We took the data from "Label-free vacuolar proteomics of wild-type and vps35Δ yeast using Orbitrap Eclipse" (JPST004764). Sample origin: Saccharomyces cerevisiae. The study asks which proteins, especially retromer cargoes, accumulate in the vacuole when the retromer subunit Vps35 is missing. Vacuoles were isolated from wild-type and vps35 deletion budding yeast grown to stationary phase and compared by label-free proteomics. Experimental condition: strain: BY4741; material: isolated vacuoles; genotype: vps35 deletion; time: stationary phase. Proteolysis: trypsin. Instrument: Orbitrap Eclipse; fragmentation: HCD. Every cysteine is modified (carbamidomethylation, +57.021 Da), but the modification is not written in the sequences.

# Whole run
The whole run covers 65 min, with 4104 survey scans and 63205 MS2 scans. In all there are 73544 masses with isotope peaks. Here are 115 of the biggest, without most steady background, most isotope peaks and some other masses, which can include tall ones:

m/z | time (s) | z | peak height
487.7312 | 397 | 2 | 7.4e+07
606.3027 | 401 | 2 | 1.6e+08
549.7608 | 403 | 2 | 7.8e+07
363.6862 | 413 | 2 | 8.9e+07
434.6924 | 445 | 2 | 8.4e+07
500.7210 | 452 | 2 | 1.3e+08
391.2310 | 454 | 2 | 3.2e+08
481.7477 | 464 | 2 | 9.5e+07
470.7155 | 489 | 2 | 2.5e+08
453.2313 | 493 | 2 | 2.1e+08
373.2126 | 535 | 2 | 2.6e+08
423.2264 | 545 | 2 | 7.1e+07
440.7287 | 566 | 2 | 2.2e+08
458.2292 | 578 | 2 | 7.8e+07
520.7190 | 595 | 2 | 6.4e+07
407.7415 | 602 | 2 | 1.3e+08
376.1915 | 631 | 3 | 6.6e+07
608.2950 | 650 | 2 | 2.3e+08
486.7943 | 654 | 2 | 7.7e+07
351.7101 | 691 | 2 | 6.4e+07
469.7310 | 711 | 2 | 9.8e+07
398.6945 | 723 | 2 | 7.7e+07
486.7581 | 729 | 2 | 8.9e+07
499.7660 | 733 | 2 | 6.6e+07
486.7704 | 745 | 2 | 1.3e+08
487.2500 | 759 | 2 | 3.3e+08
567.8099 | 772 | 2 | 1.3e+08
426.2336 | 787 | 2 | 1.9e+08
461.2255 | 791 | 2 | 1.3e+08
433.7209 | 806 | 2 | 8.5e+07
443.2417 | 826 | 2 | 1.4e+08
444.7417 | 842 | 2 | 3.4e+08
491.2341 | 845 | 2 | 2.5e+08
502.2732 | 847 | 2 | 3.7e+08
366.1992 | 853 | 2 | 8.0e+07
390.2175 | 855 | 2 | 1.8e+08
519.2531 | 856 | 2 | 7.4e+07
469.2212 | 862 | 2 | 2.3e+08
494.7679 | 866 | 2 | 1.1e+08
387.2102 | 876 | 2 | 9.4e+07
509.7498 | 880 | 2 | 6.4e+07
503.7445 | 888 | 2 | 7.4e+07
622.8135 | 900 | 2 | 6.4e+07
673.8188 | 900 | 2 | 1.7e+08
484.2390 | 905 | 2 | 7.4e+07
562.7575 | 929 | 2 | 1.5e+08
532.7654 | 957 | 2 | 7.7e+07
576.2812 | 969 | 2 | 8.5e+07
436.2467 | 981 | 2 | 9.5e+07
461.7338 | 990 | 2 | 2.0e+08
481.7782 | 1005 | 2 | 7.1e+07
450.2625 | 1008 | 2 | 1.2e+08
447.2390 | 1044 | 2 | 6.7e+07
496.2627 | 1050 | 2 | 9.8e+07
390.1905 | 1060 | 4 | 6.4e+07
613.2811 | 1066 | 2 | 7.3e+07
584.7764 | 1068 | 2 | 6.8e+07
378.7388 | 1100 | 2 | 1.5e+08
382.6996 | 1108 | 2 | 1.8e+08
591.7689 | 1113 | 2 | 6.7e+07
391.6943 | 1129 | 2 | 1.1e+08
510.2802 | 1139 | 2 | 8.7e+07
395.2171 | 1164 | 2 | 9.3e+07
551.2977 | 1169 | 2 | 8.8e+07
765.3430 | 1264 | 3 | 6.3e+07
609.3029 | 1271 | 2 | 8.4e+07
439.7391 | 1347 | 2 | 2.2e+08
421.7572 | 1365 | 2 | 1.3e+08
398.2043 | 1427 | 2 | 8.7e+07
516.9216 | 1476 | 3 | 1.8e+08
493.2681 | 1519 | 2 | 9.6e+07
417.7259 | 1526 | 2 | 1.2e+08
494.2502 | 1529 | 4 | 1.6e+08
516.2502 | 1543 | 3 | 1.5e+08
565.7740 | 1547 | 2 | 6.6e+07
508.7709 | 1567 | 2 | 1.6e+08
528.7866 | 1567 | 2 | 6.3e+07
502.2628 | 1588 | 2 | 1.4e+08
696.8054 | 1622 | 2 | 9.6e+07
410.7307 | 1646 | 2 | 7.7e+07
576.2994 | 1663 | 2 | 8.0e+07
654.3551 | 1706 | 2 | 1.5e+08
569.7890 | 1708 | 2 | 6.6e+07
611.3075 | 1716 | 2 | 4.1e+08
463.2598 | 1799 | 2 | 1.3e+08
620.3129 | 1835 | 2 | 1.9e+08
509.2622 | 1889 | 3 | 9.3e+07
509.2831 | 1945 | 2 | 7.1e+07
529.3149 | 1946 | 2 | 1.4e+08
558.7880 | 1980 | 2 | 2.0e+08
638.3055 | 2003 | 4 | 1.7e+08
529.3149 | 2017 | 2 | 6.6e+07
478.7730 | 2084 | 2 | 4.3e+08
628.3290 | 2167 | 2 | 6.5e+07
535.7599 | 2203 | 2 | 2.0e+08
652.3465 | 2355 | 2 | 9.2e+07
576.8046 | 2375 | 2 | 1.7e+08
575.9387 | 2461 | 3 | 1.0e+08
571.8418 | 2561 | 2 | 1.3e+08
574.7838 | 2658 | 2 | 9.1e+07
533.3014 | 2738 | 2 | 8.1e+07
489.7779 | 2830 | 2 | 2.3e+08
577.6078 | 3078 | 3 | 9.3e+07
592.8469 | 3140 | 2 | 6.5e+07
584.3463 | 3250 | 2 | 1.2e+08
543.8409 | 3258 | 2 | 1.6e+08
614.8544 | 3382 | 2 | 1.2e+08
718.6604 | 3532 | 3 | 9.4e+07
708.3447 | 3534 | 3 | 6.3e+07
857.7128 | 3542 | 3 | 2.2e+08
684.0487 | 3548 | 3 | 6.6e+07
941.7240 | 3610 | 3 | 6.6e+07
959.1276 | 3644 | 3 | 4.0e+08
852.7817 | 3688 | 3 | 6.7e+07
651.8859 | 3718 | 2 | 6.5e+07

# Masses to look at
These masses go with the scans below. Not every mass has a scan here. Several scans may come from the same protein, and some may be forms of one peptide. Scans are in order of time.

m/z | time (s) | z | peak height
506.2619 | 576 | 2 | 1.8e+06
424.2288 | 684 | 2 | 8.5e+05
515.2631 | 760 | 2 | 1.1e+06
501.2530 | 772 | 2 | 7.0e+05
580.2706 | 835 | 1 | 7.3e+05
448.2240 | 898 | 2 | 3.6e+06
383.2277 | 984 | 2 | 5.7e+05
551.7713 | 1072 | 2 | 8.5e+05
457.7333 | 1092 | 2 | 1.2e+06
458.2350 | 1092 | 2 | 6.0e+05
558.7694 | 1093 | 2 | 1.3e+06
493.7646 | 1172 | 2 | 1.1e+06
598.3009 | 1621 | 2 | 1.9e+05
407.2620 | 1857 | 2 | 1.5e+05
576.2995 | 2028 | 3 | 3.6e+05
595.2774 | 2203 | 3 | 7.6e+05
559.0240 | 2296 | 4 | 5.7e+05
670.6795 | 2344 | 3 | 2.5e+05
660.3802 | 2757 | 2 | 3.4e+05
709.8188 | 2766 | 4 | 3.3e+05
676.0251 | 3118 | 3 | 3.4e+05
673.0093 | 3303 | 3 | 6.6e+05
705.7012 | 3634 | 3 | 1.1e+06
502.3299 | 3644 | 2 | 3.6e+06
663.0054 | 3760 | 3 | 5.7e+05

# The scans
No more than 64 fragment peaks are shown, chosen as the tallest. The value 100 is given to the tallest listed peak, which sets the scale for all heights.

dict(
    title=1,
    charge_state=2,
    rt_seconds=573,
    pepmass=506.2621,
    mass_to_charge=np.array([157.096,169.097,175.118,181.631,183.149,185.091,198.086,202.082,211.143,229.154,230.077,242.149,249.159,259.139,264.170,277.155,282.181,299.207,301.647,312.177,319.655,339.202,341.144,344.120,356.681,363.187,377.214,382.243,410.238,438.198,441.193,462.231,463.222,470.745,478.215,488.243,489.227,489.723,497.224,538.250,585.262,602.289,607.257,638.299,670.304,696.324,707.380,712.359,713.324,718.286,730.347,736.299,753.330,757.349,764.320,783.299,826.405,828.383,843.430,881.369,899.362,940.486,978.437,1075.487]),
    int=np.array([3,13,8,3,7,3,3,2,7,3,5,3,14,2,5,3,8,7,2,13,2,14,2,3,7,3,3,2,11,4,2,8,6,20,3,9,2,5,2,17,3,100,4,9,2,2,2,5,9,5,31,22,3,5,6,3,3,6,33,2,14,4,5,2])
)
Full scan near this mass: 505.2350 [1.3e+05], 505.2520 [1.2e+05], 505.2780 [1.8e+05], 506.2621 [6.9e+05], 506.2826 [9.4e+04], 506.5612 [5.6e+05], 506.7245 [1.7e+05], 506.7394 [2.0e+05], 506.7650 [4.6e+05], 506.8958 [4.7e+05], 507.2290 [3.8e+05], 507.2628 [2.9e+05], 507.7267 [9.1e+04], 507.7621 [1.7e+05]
Assignment: APLQPNSER - 99%
From: Cohesin subunit SCC3 (IRR1, P40541)
Peak assignments: y1 175.118, y5 602.289, y5²⁺ 301.647, y6 730.347, y7 843.430, y8 940.486, y8²⁺ 470.745, b2 169.097, b3 282.181, b4 410.238, y5-NH3 585.262, y6-NH3 713.324, y7-NH3 826.405, y8-NH3²⁺ 462.231, b3-H2O 264.170, a4 382.243, PL-CO internal 183.149, NS internal 202.082, PL internal 211.143, LQ internal 242.149, PLQ internal 339.202
Likely interfering peptide: NDNVPPQDPNDHR [z=3] - b2 230.077, y2 312.177, b3 344.120, y5 638.299, y6 753.330, y8 978.437, y9 1075.487

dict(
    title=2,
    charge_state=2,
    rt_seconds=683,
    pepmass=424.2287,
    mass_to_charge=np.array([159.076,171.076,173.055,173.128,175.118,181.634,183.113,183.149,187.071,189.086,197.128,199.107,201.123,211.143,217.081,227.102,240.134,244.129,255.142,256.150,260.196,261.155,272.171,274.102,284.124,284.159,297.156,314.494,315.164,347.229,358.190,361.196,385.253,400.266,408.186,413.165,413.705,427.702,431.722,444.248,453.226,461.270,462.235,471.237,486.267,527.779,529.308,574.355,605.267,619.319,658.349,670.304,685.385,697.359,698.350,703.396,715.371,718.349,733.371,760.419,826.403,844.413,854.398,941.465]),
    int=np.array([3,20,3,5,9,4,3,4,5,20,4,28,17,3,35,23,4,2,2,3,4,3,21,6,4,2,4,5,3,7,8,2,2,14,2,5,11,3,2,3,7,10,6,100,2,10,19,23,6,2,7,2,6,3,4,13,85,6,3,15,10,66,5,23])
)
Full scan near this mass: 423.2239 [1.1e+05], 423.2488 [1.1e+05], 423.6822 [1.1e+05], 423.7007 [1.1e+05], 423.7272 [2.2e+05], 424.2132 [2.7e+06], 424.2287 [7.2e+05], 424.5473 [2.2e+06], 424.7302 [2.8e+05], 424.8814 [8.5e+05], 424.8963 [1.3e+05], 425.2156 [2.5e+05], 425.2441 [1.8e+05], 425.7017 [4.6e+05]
Assignment: SGELNSIK - 90%
From: U3 small nucleolar RNA-associated protein 9 (UTP9, P38882)
Peak assignments: y2 260.196, y3 347.229, y4 461.270, y5 574.355, y6 703.396, y7 760.419, b3 274.102, y4-NH3 444.248, y6-H2O 685.385

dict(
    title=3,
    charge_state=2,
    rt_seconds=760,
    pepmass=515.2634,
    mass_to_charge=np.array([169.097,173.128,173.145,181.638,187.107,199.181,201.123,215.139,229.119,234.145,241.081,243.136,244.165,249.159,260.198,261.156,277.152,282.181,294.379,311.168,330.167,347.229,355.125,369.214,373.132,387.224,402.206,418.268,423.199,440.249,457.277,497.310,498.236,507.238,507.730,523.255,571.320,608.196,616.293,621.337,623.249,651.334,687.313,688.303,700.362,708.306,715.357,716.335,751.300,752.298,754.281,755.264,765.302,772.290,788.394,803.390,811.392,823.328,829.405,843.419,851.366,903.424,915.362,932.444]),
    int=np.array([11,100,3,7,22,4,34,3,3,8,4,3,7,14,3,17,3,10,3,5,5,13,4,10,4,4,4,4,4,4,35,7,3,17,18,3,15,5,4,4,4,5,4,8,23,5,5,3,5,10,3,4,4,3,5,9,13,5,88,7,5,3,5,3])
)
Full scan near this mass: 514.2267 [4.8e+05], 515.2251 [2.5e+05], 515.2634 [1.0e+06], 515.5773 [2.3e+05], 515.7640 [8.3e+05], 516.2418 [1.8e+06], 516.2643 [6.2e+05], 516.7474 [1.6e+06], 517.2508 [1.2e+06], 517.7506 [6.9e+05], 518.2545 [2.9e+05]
Assignment: SLEENPVNK - 99%
From: SWR1-complex protein 3 (SWC3, P31376)
Peak assignments: y2 261.156, y4 457.277, y5 571.320, y6 700.362, y7 829.405, b2 201.123, b3 330.167, y4-NH3 440.249, y7-H2O 811.392, a2 173.128, LE-CO internal 215.139, LE internal 243.136
Likely interfering peptide: QDHDEFLK [z=2] - y2 260.198, y5 651.334, b6 772.290, y6 788.394, y7 903.424

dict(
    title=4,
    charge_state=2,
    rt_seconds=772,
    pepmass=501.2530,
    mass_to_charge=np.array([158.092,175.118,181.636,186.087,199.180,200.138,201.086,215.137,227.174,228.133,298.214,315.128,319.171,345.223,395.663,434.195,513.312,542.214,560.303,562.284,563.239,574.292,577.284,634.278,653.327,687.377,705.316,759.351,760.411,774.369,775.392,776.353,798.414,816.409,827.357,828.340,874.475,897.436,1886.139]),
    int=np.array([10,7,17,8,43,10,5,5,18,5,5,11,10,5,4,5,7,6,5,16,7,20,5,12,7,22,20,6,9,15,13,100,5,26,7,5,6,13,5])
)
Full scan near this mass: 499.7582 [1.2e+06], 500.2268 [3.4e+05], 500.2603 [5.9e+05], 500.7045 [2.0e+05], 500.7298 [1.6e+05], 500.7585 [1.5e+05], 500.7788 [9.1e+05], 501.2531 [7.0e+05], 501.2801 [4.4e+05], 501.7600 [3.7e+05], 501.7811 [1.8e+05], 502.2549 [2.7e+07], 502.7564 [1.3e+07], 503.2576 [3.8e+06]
Assignment: NAEINDAVR - 99%
From: Uncharacterized protein YBR053C (YBR053C, P38235)
Peak assignments: y1 175.118, y3 345.223, y5 574.292, y6 687.377, b2 186.087, b3 315.128, y7-H2O 798.414, a2 158.092

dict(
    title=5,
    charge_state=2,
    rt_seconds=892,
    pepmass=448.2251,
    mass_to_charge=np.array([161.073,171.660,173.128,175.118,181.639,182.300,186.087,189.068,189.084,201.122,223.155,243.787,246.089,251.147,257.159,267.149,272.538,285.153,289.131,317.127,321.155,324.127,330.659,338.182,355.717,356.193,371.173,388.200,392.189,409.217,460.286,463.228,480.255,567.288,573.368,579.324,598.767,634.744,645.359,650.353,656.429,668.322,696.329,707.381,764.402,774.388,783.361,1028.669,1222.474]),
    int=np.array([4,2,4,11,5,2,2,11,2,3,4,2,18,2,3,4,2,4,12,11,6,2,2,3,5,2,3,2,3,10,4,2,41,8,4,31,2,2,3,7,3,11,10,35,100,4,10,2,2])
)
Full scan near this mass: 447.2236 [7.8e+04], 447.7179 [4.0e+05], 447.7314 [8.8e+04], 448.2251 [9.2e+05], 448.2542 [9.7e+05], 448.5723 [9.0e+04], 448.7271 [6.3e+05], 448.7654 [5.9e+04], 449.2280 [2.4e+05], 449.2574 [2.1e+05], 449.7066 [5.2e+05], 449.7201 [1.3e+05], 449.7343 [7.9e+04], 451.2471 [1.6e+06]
Assignment: MGGAVAAYR - 99%
From: Glucose-signaling factor 2 (GSF2, Q04697)
Peak assignments: y1 175.118, y2 338.182, y3 409.217, y4 480.255, y5 579.324, y6 650.353, y7 707.381, y8 764.402, b2 189.068, b3 246.089, b4 317.127, y2-NH3 321.155, y3-NH3 392.189, y4-NH3 463.228, a2 161.073, a4 289.131, GGA internal 186.087, GGAV internal 285.153

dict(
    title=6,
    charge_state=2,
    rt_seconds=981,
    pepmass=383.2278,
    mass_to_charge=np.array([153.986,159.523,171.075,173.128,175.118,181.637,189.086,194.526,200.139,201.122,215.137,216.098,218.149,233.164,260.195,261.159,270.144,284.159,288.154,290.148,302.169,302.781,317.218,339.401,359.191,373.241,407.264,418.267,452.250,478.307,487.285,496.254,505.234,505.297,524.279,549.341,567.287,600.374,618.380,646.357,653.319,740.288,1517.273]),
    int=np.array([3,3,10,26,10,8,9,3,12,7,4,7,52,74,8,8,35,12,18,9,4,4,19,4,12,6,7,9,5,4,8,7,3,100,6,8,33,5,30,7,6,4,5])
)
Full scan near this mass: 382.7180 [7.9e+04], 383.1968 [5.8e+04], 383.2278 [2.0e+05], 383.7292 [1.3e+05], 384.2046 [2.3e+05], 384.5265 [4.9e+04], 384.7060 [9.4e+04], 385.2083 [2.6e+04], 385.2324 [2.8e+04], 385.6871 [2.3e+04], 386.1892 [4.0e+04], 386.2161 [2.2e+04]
Assignment: FLSTVAK - 99%
From: Cohesin subunit SCC3 (IRR1, P40541)
Peak assignments: y2 218.149, y3 317.218, y4 418.267, y5 505.297, y6 618.380, b2 261.159, y2-H2O 200.139, y2-NH3 201.122, y5-H2O 487.285, y6-H2O 600.374, a2 233.164, ST-H2O internal 171.075, ST internal 189.086, STV-H2O internal 270.144, LST-H2O internal 284.159, STV internal 288.154, LST internal 302.169, STVA internal 359.191

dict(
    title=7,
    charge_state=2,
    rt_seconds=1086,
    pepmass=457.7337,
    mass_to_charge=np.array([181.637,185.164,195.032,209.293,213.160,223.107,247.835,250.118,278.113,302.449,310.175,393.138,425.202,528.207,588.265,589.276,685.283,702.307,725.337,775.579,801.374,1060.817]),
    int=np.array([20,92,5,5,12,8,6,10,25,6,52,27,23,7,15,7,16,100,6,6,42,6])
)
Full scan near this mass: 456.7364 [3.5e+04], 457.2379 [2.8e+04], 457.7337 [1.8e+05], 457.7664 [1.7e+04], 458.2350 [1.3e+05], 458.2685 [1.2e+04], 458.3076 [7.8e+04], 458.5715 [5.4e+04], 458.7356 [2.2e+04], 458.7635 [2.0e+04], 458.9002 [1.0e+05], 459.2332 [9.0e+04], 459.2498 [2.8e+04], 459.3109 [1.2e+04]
Assignment: LVNYDYK - 99%
From: Processing of GAS1 and ALP protein 2 (PGA2, P53903)
Peak assignments: y2 310.175, y3 425.202, y4 588.265, y5 702.307, y6 801.374, b2 213.160, y5-NH3 685.283, a2 185.164, NY-CO internal 250.118, NY internal 278.113, NYD internal 393.138

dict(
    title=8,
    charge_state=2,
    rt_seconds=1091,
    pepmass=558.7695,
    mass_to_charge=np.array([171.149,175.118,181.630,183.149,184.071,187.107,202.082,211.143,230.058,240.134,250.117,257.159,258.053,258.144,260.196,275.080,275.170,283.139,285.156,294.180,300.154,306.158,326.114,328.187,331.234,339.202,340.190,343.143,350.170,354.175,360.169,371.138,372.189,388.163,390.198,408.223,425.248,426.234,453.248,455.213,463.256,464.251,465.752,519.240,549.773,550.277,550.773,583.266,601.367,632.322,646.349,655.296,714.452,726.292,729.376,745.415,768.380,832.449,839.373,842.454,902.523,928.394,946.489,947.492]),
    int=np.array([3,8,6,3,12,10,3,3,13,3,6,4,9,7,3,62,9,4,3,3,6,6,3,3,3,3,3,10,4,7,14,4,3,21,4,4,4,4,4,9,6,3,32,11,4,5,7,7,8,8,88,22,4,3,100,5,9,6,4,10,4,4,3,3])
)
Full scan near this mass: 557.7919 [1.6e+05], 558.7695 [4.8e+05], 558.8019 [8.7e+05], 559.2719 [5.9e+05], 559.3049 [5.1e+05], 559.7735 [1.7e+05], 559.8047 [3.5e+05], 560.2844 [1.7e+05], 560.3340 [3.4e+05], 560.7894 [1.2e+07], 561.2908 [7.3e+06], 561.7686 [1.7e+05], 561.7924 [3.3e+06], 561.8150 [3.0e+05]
Assignment: CNIPIEDQK - 99%
From: Steryl acetyl hydrolase 1 (SAY1, P53324)
Peak assignments: y2 275.170, y3 390.198, y4 519.240, y5 632.322, y6 729.376, y7 842.454, b2 275.080, b3 388.163, y2-H2O 257.159, y2-NH3 258.144, y3-H2O 372.189, b2-NH3 258.053, b3-NH3 371.138, a3 360.169, IP-CO internal 183.149, IP internal 211.143, PIED internal 455.213, PIEDQ internal 583.266
Likely interfering peptide: GLNSVPSSTVR [z=2] - y1 175.118, b3 285.156, y6 646.349, y7 745.415, y8 832.449, y9 946.489

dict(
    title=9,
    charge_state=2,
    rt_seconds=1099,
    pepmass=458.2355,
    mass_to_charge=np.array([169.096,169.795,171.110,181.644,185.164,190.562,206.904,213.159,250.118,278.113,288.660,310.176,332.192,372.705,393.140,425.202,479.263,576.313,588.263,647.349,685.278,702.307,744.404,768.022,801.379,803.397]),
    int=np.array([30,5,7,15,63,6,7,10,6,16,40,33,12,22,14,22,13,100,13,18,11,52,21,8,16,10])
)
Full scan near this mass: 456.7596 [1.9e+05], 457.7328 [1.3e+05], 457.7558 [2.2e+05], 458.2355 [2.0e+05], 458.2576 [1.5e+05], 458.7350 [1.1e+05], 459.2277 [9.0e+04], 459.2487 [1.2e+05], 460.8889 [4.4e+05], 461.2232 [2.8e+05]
Assignment: LVNYDYK as its M+1 isotope - 99%
From: Processing of GAS1 and ALP protein 2 (PGA2, P53903)
Peak assignments: y2 310.176, y3 425.202, y4 588.263, y5 702.307, y6 801.379, b2 213.159, y5-NH3 685.278, a2 185.164, NYD internal 393.140

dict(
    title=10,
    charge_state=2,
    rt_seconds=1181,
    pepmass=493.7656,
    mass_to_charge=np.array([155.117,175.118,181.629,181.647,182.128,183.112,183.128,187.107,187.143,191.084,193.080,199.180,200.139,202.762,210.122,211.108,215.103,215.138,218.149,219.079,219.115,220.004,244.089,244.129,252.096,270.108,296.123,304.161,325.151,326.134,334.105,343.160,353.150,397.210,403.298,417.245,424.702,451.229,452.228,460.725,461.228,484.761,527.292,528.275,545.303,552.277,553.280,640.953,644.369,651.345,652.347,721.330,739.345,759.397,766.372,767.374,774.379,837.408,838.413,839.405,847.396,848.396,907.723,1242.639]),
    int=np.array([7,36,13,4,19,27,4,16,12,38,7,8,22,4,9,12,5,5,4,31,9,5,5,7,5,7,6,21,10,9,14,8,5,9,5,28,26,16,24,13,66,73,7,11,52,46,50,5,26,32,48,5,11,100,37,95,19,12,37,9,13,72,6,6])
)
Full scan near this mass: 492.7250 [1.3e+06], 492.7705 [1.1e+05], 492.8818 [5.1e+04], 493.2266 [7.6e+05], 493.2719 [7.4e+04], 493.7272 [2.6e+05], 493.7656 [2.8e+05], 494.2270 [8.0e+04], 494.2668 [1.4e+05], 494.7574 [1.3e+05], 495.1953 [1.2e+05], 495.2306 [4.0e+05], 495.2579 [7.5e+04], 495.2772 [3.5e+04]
Assignment: QVDVQLER - 99%
From: Cohesin subunit SCC3 (IRR1, P40541)
Peak assignments: y1 175.118, y2 304.161, y3 417.245, y4 545.303, y5 644.369, y6 759.397, b3 343.160, y4-H2O 527.292, y4-NH3 528.275, b2-H2O 210.122, b2-NH3 211.108, b3-H2O 325.151, b3-NH3 326.134, b5-H2O 552.277, a2 200.139, prec-H2O²⁺ 484.761
Likely interfering peptide: M(ox)ADVTFER [z=2] - b2 219.079, b3 334.105, y3 451.229, y5 651.345, y6 766.372, y7 837.408

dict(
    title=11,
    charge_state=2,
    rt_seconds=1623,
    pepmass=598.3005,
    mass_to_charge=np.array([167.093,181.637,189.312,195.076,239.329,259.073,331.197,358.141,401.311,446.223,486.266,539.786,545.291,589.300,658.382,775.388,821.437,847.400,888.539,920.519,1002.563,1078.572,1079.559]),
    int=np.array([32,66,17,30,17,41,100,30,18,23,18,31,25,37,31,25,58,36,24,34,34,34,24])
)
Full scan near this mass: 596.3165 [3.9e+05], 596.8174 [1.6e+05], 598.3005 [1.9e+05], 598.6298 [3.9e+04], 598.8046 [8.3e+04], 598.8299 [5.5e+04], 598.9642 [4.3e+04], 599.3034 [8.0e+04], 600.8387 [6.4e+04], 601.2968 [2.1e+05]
Assignment: QM(ox)VYIVDPSK - 90%
From: U3 small nucleolar RNA-associated protein 9 (UTP9, P38882)
Peak assignments: y3 331.197, y4 446.223, y5 545.291, y7 821.437, b2-NH3 259.073, b3-NH3 358.141, b7-H2O 847.400, prec-H2O²⁺ 589.300

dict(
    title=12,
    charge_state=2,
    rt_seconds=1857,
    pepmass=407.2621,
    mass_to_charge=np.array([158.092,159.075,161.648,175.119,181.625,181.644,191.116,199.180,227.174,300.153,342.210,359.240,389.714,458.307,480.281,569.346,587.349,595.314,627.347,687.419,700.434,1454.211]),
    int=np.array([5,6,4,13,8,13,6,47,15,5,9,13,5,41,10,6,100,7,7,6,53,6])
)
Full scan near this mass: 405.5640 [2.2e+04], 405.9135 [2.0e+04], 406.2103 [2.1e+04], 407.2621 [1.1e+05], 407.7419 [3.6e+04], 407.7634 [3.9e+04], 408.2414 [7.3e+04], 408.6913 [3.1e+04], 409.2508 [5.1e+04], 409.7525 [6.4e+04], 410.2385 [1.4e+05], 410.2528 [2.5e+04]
Assignment: ILEVAIR - 99%
From: Cohesin subunit SCC3 (IRR1, P40541)
Peak assignments: y1 175.119, y3 359.240, y4 458.307, y5 587.349, y6 700.434, b2 227.174, y1-NH3 158.092, y3-NH3 342.210, a2 199.180, EVA internal 300.153

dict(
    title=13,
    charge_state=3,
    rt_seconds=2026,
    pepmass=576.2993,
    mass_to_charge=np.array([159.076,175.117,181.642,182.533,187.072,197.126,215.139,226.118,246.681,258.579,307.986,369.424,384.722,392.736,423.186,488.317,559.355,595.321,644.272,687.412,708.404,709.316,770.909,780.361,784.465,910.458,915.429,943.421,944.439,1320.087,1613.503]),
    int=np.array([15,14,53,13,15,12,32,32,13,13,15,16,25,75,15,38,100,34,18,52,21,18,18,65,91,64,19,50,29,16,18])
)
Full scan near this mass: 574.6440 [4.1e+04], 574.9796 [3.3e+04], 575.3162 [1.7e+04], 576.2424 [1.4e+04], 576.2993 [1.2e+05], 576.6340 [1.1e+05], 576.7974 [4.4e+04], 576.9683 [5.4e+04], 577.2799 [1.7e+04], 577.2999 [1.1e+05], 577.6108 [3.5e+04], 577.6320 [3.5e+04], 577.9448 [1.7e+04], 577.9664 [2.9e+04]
Assignment: DAISNHAAYPQASLIR - 99%
From: DNA polymerase alpha subunit B (POL12, P38121)
Peak assignments: y1 175.117, y4 488.317, y5 559.355, y6 687.412, y7 784.465, y7²⁺ 392.736, y14²⁺ 770.909, b2 187.072, b8 780.361, b9 943.421, a2 159.076, a9 915.429, PQ internal 226.118

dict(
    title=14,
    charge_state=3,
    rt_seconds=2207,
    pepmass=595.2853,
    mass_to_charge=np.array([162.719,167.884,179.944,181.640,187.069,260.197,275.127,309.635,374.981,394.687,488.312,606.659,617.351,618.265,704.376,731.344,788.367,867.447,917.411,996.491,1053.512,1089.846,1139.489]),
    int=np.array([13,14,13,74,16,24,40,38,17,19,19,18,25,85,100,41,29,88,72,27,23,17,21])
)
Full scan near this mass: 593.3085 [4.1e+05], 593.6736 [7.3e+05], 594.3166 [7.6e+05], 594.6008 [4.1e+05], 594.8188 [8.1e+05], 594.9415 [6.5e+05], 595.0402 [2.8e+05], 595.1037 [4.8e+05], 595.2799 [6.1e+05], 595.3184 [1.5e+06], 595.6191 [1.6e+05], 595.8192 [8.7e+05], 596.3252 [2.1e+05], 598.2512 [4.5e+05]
Assignment: HHVEDLGEYSEDLLK - 99%
From: Methylenetetrahydrofolate dehydrogenase [NAD(+)] (MTD1, Q02046)
Peak assignments: y2 260.197, y4 488.312, y5 617.351, y6 704.376, y7 867.447, y8 996.491, y9 1053.512, b2 275.127, b5 618.265, b5²⁺ 309.635, b6 731.344, b7 788.367, b7²⁺ 394.687, b8 917.411

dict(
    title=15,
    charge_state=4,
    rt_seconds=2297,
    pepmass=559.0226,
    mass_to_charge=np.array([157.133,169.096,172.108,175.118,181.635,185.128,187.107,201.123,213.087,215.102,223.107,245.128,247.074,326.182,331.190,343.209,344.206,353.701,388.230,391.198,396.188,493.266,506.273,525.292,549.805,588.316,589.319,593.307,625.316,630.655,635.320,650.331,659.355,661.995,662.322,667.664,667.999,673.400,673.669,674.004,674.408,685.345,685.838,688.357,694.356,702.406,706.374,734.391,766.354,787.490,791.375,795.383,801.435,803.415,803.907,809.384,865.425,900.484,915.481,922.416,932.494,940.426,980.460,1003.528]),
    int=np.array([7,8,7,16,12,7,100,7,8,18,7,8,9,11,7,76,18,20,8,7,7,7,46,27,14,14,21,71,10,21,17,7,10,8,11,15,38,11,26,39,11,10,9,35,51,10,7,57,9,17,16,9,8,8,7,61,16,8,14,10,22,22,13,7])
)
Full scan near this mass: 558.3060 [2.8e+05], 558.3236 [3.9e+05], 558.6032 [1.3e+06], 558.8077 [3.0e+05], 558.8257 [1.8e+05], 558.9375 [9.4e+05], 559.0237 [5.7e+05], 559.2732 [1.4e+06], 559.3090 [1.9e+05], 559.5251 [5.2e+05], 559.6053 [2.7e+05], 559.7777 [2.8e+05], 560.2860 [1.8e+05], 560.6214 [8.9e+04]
Assignment: DVEGLNHVYYQNLYHNVR - 99%
From: Methylenetetrahydrofolate dehydrogenase [NAD(+)] (MTD1, Q02046)
Peak assignments: y1 175.118, y3 388.230, y4 525.292, y5 688.357, y6 801.435, y7 915.481, y10²⁺ 685.345, y12²⁺ 803.415, y15³⁺ 630.655, y16³⁺ 673.669, b2 215.102, b16²⁺ 980.460, a2 187.107, NLY internal 391.198, y16³⁺ M+1 674.004

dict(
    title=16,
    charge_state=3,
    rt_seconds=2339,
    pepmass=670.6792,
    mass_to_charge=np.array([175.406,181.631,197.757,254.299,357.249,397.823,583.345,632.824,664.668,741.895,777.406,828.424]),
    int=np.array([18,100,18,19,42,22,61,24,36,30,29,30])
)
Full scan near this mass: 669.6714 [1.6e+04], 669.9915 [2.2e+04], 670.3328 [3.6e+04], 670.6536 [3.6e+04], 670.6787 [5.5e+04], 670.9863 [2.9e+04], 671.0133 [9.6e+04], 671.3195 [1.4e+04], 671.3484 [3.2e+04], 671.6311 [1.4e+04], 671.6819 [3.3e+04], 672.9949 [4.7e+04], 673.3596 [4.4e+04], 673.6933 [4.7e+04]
Assignment: QNITAFAHEQSSIPEPLK - 90%
From: Large ribosomal subunit protein uL13m (MRPL23, Q12487)
Peak assignments: y3 357.249, y5 583.345, y11²⁺ 632.824, y13²⁺ 741.895, y14²⁺ 777.406, prec-H2O³⁺ 664.668

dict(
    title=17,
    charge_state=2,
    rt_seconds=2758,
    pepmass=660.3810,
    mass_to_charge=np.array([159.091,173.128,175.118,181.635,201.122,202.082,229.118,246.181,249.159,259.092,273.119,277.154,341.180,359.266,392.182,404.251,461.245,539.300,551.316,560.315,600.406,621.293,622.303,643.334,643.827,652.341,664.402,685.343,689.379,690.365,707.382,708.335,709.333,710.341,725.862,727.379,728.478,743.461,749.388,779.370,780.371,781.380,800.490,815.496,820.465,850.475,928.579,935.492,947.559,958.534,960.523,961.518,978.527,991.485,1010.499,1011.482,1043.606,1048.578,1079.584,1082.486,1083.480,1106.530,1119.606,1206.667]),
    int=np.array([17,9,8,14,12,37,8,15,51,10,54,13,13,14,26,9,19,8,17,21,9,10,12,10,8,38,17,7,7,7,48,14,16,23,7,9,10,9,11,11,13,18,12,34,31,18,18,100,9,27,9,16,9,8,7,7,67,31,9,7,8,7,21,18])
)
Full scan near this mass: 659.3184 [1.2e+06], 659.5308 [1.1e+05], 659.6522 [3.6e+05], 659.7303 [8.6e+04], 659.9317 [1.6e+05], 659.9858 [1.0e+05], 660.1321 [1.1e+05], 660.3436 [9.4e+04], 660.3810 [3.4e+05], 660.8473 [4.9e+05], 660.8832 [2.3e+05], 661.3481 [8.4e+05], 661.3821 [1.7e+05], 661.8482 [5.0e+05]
Assignment: IYDLSQQILVK - 99%
From: Ribosome biogenesis protein ERB1 (ERB1, Q04660)
Peak assignments: y2 246.181, y3 359.266, y5 600.406, y7 815.496, y8 928.579, y9 1043.606, y10 1206.667, b2 277.154, b3 392.182, a2 249.159

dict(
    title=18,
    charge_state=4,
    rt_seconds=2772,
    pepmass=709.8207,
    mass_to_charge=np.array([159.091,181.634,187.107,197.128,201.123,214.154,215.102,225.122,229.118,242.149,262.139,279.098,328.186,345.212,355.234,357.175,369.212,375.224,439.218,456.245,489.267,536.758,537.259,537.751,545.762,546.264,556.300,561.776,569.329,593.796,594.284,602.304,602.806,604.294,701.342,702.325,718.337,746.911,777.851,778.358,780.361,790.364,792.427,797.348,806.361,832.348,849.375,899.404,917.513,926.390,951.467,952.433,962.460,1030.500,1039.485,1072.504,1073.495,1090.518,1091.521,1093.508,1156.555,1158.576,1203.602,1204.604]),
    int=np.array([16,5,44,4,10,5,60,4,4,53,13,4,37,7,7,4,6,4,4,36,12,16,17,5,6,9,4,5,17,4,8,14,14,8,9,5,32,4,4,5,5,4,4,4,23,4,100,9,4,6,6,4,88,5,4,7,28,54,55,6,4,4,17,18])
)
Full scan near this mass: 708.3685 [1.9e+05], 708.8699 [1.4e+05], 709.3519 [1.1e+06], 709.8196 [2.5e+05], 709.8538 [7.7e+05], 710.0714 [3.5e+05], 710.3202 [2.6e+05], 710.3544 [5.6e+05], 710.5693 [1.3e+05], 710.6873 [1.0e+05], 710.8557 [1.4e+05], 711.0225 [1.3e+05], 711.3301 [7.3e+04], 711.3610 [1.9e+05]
Assignment: IENYQYDLWGDSTETNDHVMHLR - 90%
From: Ribosome biogenesis protein ERB1 (ERB1, Q04660)
Peak assignments: y4 556.300, y5²⁺ 328.186, y6 792.427, y9²⁺ 561.776, y13²⁺ 777.851, y14²⁺ 806.361, y15²⁺ 899.404, b3 357.175, b7 926.390, b8 1039.485, y14-H2O²⁺ 797.348, b2-H2O 225.122, imm(W) 159.091, y13²⁺ M+1 778.358
Likely interfering peptide: DVIQIMNDNIDK [z=2] - b2 215.102, y2 262.139, y3 375.224, b4 456.245, y4 489.267, b5 569.329, y5 604.294, y6 718.337, y7 849.375, y8 962.460, y9 1090.518, y10 1203.602

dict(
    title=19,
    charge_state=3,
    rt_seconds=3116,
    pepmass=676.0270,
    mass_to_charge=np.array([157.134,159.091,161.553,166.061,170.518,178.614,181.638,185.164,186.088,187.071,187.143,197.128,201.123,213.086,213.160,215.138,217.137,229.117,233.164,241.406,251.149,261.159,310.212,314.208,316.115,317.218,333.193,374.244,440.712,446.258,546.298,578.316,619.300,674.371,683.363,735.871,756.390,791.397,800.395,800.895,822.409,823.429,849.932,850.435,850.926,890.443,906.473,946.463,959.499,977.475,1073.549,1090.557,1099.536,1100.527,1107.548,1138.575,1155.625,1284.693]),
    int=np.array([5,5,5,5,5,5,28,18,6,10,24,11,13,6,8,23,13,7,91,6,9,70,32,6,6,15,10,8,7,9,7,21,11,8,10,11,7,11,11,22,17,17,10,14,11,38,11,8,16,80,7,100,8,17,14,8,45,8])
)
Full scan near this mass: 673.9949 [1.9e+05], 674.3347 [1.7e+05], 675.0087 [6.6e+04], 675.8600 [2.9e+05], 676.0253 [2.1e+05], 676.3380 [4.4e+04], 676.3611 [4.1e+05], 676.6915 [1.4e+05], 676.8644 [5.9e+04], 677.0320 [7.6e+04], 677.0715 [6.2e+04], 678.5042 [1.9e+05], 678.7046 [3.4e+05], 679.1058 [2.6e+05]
Assignment: LTLVEGEEPVYLHNVWK - 99%
From: DNA polymerase alpha subunit B (POL12, P38121)
Peak assignments: y2 333.193, y4 546.298, y5 683.363, y7 959.499, y9 1155.625, y9²⁺ 578.316, y10 1284.693, y12²⁺ 735.871, y13²⁺ 800.395, y14²⁺ 849.932, y15²⁺ 906.473, b2 215.138, y13-H2O²⁺ 791.397, b2-H2O 197.128, b3-H2O 310.212, a2 187.143, TLV internal 314.208, EGE internal 316.115, imm(W) 159.091, y14²⁺ M+1 850.435
Likely interfering peptide: FLLSSEDIEGLK [z=2] - b2 261.159, y3 317.218, b3 374.244, y4 446.258, y6 674.371, y8 890.443, y9 977.475, y10 1090.557

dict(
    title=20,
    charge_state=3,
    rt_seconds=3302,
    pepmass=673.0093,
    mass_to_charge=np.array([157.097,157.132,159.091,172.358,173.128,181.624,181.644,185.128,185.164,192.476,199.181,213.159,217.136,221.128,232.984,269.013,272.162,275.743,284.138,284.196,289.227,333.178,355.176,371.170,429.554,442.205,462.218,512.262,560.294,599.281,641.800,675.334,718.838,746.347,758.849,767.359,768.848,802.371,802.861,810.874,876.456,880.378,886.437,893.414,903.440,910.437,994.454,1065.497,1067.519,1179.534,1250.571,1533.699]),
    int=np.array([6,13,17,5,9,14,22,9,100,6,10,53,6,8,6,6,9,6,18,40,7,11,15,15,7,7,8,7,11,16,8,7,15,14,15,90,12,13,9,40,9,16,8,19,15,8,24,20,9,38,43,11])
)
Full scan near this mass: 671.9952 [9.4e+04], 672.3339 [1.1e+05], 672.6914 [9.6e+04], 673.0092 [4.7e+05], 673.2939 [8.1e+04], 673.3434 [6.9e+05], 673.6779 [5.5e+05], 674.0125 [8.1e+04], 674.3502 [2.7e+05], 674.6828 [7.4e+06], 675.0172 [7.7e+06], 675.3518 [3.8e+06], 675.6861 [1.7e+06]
Assignment: VIAISPWANATFFHEGEK - 99%
From: Steryl acetyl hydrolase 1 (SAY1, P53324)
Peak assignments: y3 333.178, y4 462.218, y5 599.281, y6 746.347, y7 893.414, y8 994.454, y9 1065.497, y10 1179.534, y11 1250.571, y12²⁺ 718.838, y13 1533.699, y13²⁺ 767.359, y14²⁺ 810.874, b2 213.159, b3 284.196, y13-NH3²⁺ 758.849, y14-NH3²⁺ 802.371, a2 185.164, IA-CO internal 157.132, IA internal 185.128, AIS internal 272.162, PW internal 284.138, PWA internal 355.176, SPW internal 371.170, SPWA internal 442.205, imm(W) 159.091

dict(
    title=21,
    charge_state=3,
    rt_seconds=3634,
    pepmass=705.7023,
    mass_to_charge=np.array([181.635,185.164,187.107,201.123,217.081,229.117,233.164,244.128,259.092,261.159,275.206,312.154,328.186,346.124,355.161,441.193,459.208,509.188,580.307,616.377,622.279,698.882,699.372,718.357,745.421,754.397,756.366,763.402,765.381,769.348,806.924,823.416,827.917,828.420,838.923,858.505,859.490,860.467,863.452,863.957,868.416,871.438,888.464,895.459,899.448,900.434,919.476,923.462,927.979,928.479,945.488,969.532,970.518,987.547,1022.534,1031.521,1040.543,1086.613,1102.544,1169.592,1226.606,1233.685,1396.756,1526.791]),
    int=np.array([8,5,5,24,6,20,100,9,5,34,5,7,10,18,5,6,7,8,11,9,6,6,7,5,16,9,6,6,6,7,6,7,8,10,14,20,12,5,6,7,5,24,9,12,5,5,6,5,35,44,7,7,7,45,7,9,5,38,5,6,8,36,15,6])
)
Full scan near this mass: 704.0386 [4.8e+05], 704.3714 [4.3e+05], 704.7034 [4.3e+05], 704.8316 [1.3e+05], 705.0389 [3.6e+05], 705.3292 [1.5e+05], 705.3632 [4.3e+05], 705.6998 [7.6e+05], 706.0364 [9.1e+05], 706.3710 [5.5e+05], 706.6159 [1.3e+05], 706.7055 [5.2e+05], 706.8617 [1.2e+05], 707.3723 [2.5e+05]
Assignment: FILSEEYFVELENNLKK - 99%
From: Glucose-signaling factor 2 (GSF2, Q04697)
Peak assignments: y2 275.206, y5 616.377, y6 745.421, y7 858.505, y8 987.547, y9 1086.613, y10 1233.685, y11 1396.756, y11²⁺ 698.882, y12²⁺ 763.402, y13²⁺ 827.917, y14²⁺ 871.438, y15²⁺ 927.979, b2 261.159, y8-H2O 969.532, y8-NH3 970.518, y12-H2O²⁺ 754.397, y15-NH3²⁺ 919.476, a2 233.164, LS internal 201.123, SE internal 217.081, VE internal 229.117, EE internal 259.092, SEE internal 346.124, LSEE internal 459.208, SEEY internal 509.188, y13²⁺ M+1 828.420, y15²⁺ M+1 928.479

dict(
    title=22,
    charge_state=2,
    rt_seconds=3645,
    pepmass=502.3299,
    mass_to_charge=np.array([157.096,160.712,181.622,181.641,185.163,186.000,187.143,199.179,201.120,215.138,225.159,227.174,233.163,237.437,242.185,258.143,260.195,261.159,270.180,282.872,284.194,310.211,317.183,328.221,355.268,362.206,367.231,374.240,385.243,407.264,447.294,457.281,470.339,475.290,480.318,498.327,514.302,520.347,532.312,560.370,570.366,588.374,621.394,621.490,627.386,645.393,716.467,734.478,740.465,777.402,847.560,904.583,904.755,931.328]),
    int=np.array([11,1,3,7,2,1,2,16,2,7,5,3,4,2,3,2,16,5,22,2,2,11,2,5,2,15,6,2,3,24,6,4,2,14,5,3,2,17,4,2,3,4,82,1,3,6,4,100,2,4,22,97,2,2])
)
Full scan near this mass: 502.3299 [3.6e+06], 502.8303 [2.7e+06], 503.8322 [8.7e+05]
Assignment: VGIITLFLK - 99%
From: Glucose-signaling factor 2 (GSF2, Q04697)
Peak assignments: y2 260.195, y3 407.264, y4 520.347, y5 621.394, y6 734.478, y7 847.560, y8 904.583, b2 157.096, b3 270.180, y6-H2O 716.467, a3 242.185, IT-CO internal 187.143, II-CO internal 199.179, IT internal 215.138, II internal 227.174, LF-CO internal 233.163, LF internal 261.159, GII internal 284.194, IIT-H2O internal 310.211, IIT internal 328.221, TLF internal 362.206, LFL internal 374.240, GIIT internal 385.243, ITLF internal 475.290

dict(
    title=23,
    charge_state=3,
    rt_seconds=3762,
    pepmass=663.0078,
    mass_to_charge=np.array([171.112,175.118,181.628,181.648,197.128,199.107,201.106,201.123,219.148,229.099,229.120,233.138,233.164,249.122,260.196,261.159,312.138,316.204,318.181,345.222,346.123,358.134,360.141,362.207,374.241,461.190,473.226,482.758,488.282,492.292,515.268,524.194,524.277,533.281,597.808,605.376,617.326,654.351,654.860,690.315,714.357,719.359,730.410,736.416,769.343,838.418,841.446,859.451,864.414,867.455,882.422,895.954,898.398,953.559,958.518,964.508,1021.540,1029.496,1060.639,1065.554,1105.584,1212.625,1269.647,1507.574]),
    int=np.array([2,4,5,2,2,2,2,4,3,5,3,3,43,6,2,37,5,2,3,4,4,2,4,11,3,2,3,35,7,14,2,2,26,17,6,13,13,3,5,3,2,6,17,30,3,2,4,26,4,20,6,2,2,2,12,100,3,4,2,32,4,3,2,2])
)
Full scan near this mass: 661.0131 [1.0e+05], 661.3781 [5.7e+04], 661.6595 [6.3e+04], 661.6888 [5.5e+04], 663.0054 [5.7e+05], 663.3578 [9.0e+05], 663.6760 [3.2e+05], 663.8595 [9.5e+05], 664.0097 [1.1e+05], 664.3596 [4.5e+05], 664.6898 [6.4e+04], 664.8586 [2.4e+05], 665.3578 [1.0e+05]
Compared with scan 21, this peptide measures about 128.08 Da lighter. Recurring here: scan 21's b2. Moved by the same mass: that scan's y5 to 488.282 (y4 here), y6 to 617.326 (y5 here), y7 to 730.410 (y6 here), y8 to 859.451 (y7 here), y9 to 958.518 (y8 here).
Assignment: FILSEEYFVELENNLK - 99%
From: Glucose-signaling factor 2 (GSF2, Q04697)
Peak assignments: y2 260.196, y4 488.282, y5 617.326, y6 730.410, y7 859.451, y8 958.518, y9 1105.584, b2 261.159, b3 374.241, b6 719.359, b7 882.422, b8 1029.496, y7-H2O 841.446, b7-H2O 864.414, a2 233.164, SEE internal 346.123, ENN internal 358.134

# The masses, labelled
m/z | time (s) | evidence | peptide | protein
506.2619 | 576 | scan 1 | APLQPNSER | IRR1
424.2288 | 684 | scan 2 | SGELNSIK | UTP9
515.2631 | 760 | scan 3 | SLEENPVNK | SWC3
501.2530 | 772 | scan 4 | NAEINDAVR | YBR053C
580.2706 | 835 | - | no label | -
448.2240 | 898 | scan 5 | MGGAVAAYR | GSF2
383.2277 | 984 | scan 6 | FLSTVAK | IRR1
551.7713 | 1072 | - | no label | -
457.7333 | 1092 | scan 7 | LVNYDYK | PGA2
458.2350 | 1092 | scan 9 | LVNYDYK as its M+1 isotope | PGA2
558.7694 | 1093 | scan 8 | CNIPIEDQK | SAY1
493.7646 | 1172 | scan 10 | QVDVQLER | IRR1
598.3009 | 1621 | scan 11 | QM(ox)VYIVDPSK | UTP9
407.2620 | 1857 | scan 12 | ILEVAIR | IRR1
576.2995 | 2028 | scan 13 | DAISNHAAYPQASLIR | POL12
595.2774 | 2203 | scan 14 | HHVEDLGEYSEDLLK | MTD1
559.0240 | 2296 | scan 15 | DVEGLNHVYYQNLYHNVR | MTD1
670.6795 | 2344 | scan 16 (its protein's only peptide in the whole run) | QNITAFAHEQSSIPEPLK | MRPL23 (rests on one peptide)
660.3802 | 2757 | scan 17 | IYDLSQQILVK | ERB1
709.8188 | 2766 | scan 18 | IENYQYDLWGDSTETNDHVMHLR | ERB1
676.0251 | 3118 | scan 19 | LTLVEGEEPVYLHNVWK | POL12
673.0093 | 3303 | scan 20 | VIAISPWANATFFHEGEK | SAY1
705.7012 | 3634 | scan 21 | FILSEEYFVELENNLKK | GSF2
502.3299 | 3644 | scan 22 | VGIITLFLK | GSF2
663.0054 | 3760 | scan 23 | FILSEEYFVELENNLK | GSF2

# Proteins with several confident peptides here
- Scans 1, 6, 10 and 12: 4 peptides of Cohesin subunit SCC3 (IRR1, P40541). These scans cover residues 454-460, 514-520, 989-996 and 1087-1095 of its 1150 residues.
- Scans 2 and 11: 2 peptides of U3 small nucleolar RNA-associated protein 9 (UTP9, P38882). These scans cover residues 194-203 and 464-471 of its 575 residues.
- Scans 5, 21, 22 and 23: 4 peptides of Glucose-signaling factor 2 (GSF2, Q04697). These scans cover residues 191-199, 271-279 and 321-337 of its 403 residues.
- Scans 8 and 20: 2 peptides of Steryl acetyl hydrolase 1 (SAY1, P53324). These scans cover residues 125-133 and 275-292 of its 424 residues.
- Scans 13 and 19: 2 peptides of DNA polymerase alpha subunit B (POL12, P38121). These scans cover residues 490-505 and 680-696 of its 705 residues.
- Scans 14 and 15: 2 peptides of Methylenetetrahydrofolate dehydrogenase [NAD(+)] (MTD1, Q02046). These scans cover residues 119-136 and 226-240 of its 320 residues.
- Scans 17 and 18: 2 peptides of Ribosome biogenesis protein ERB1 (ERB1, Q04660). These scans cover residues 303-325 and 664-674 of its 807 residues.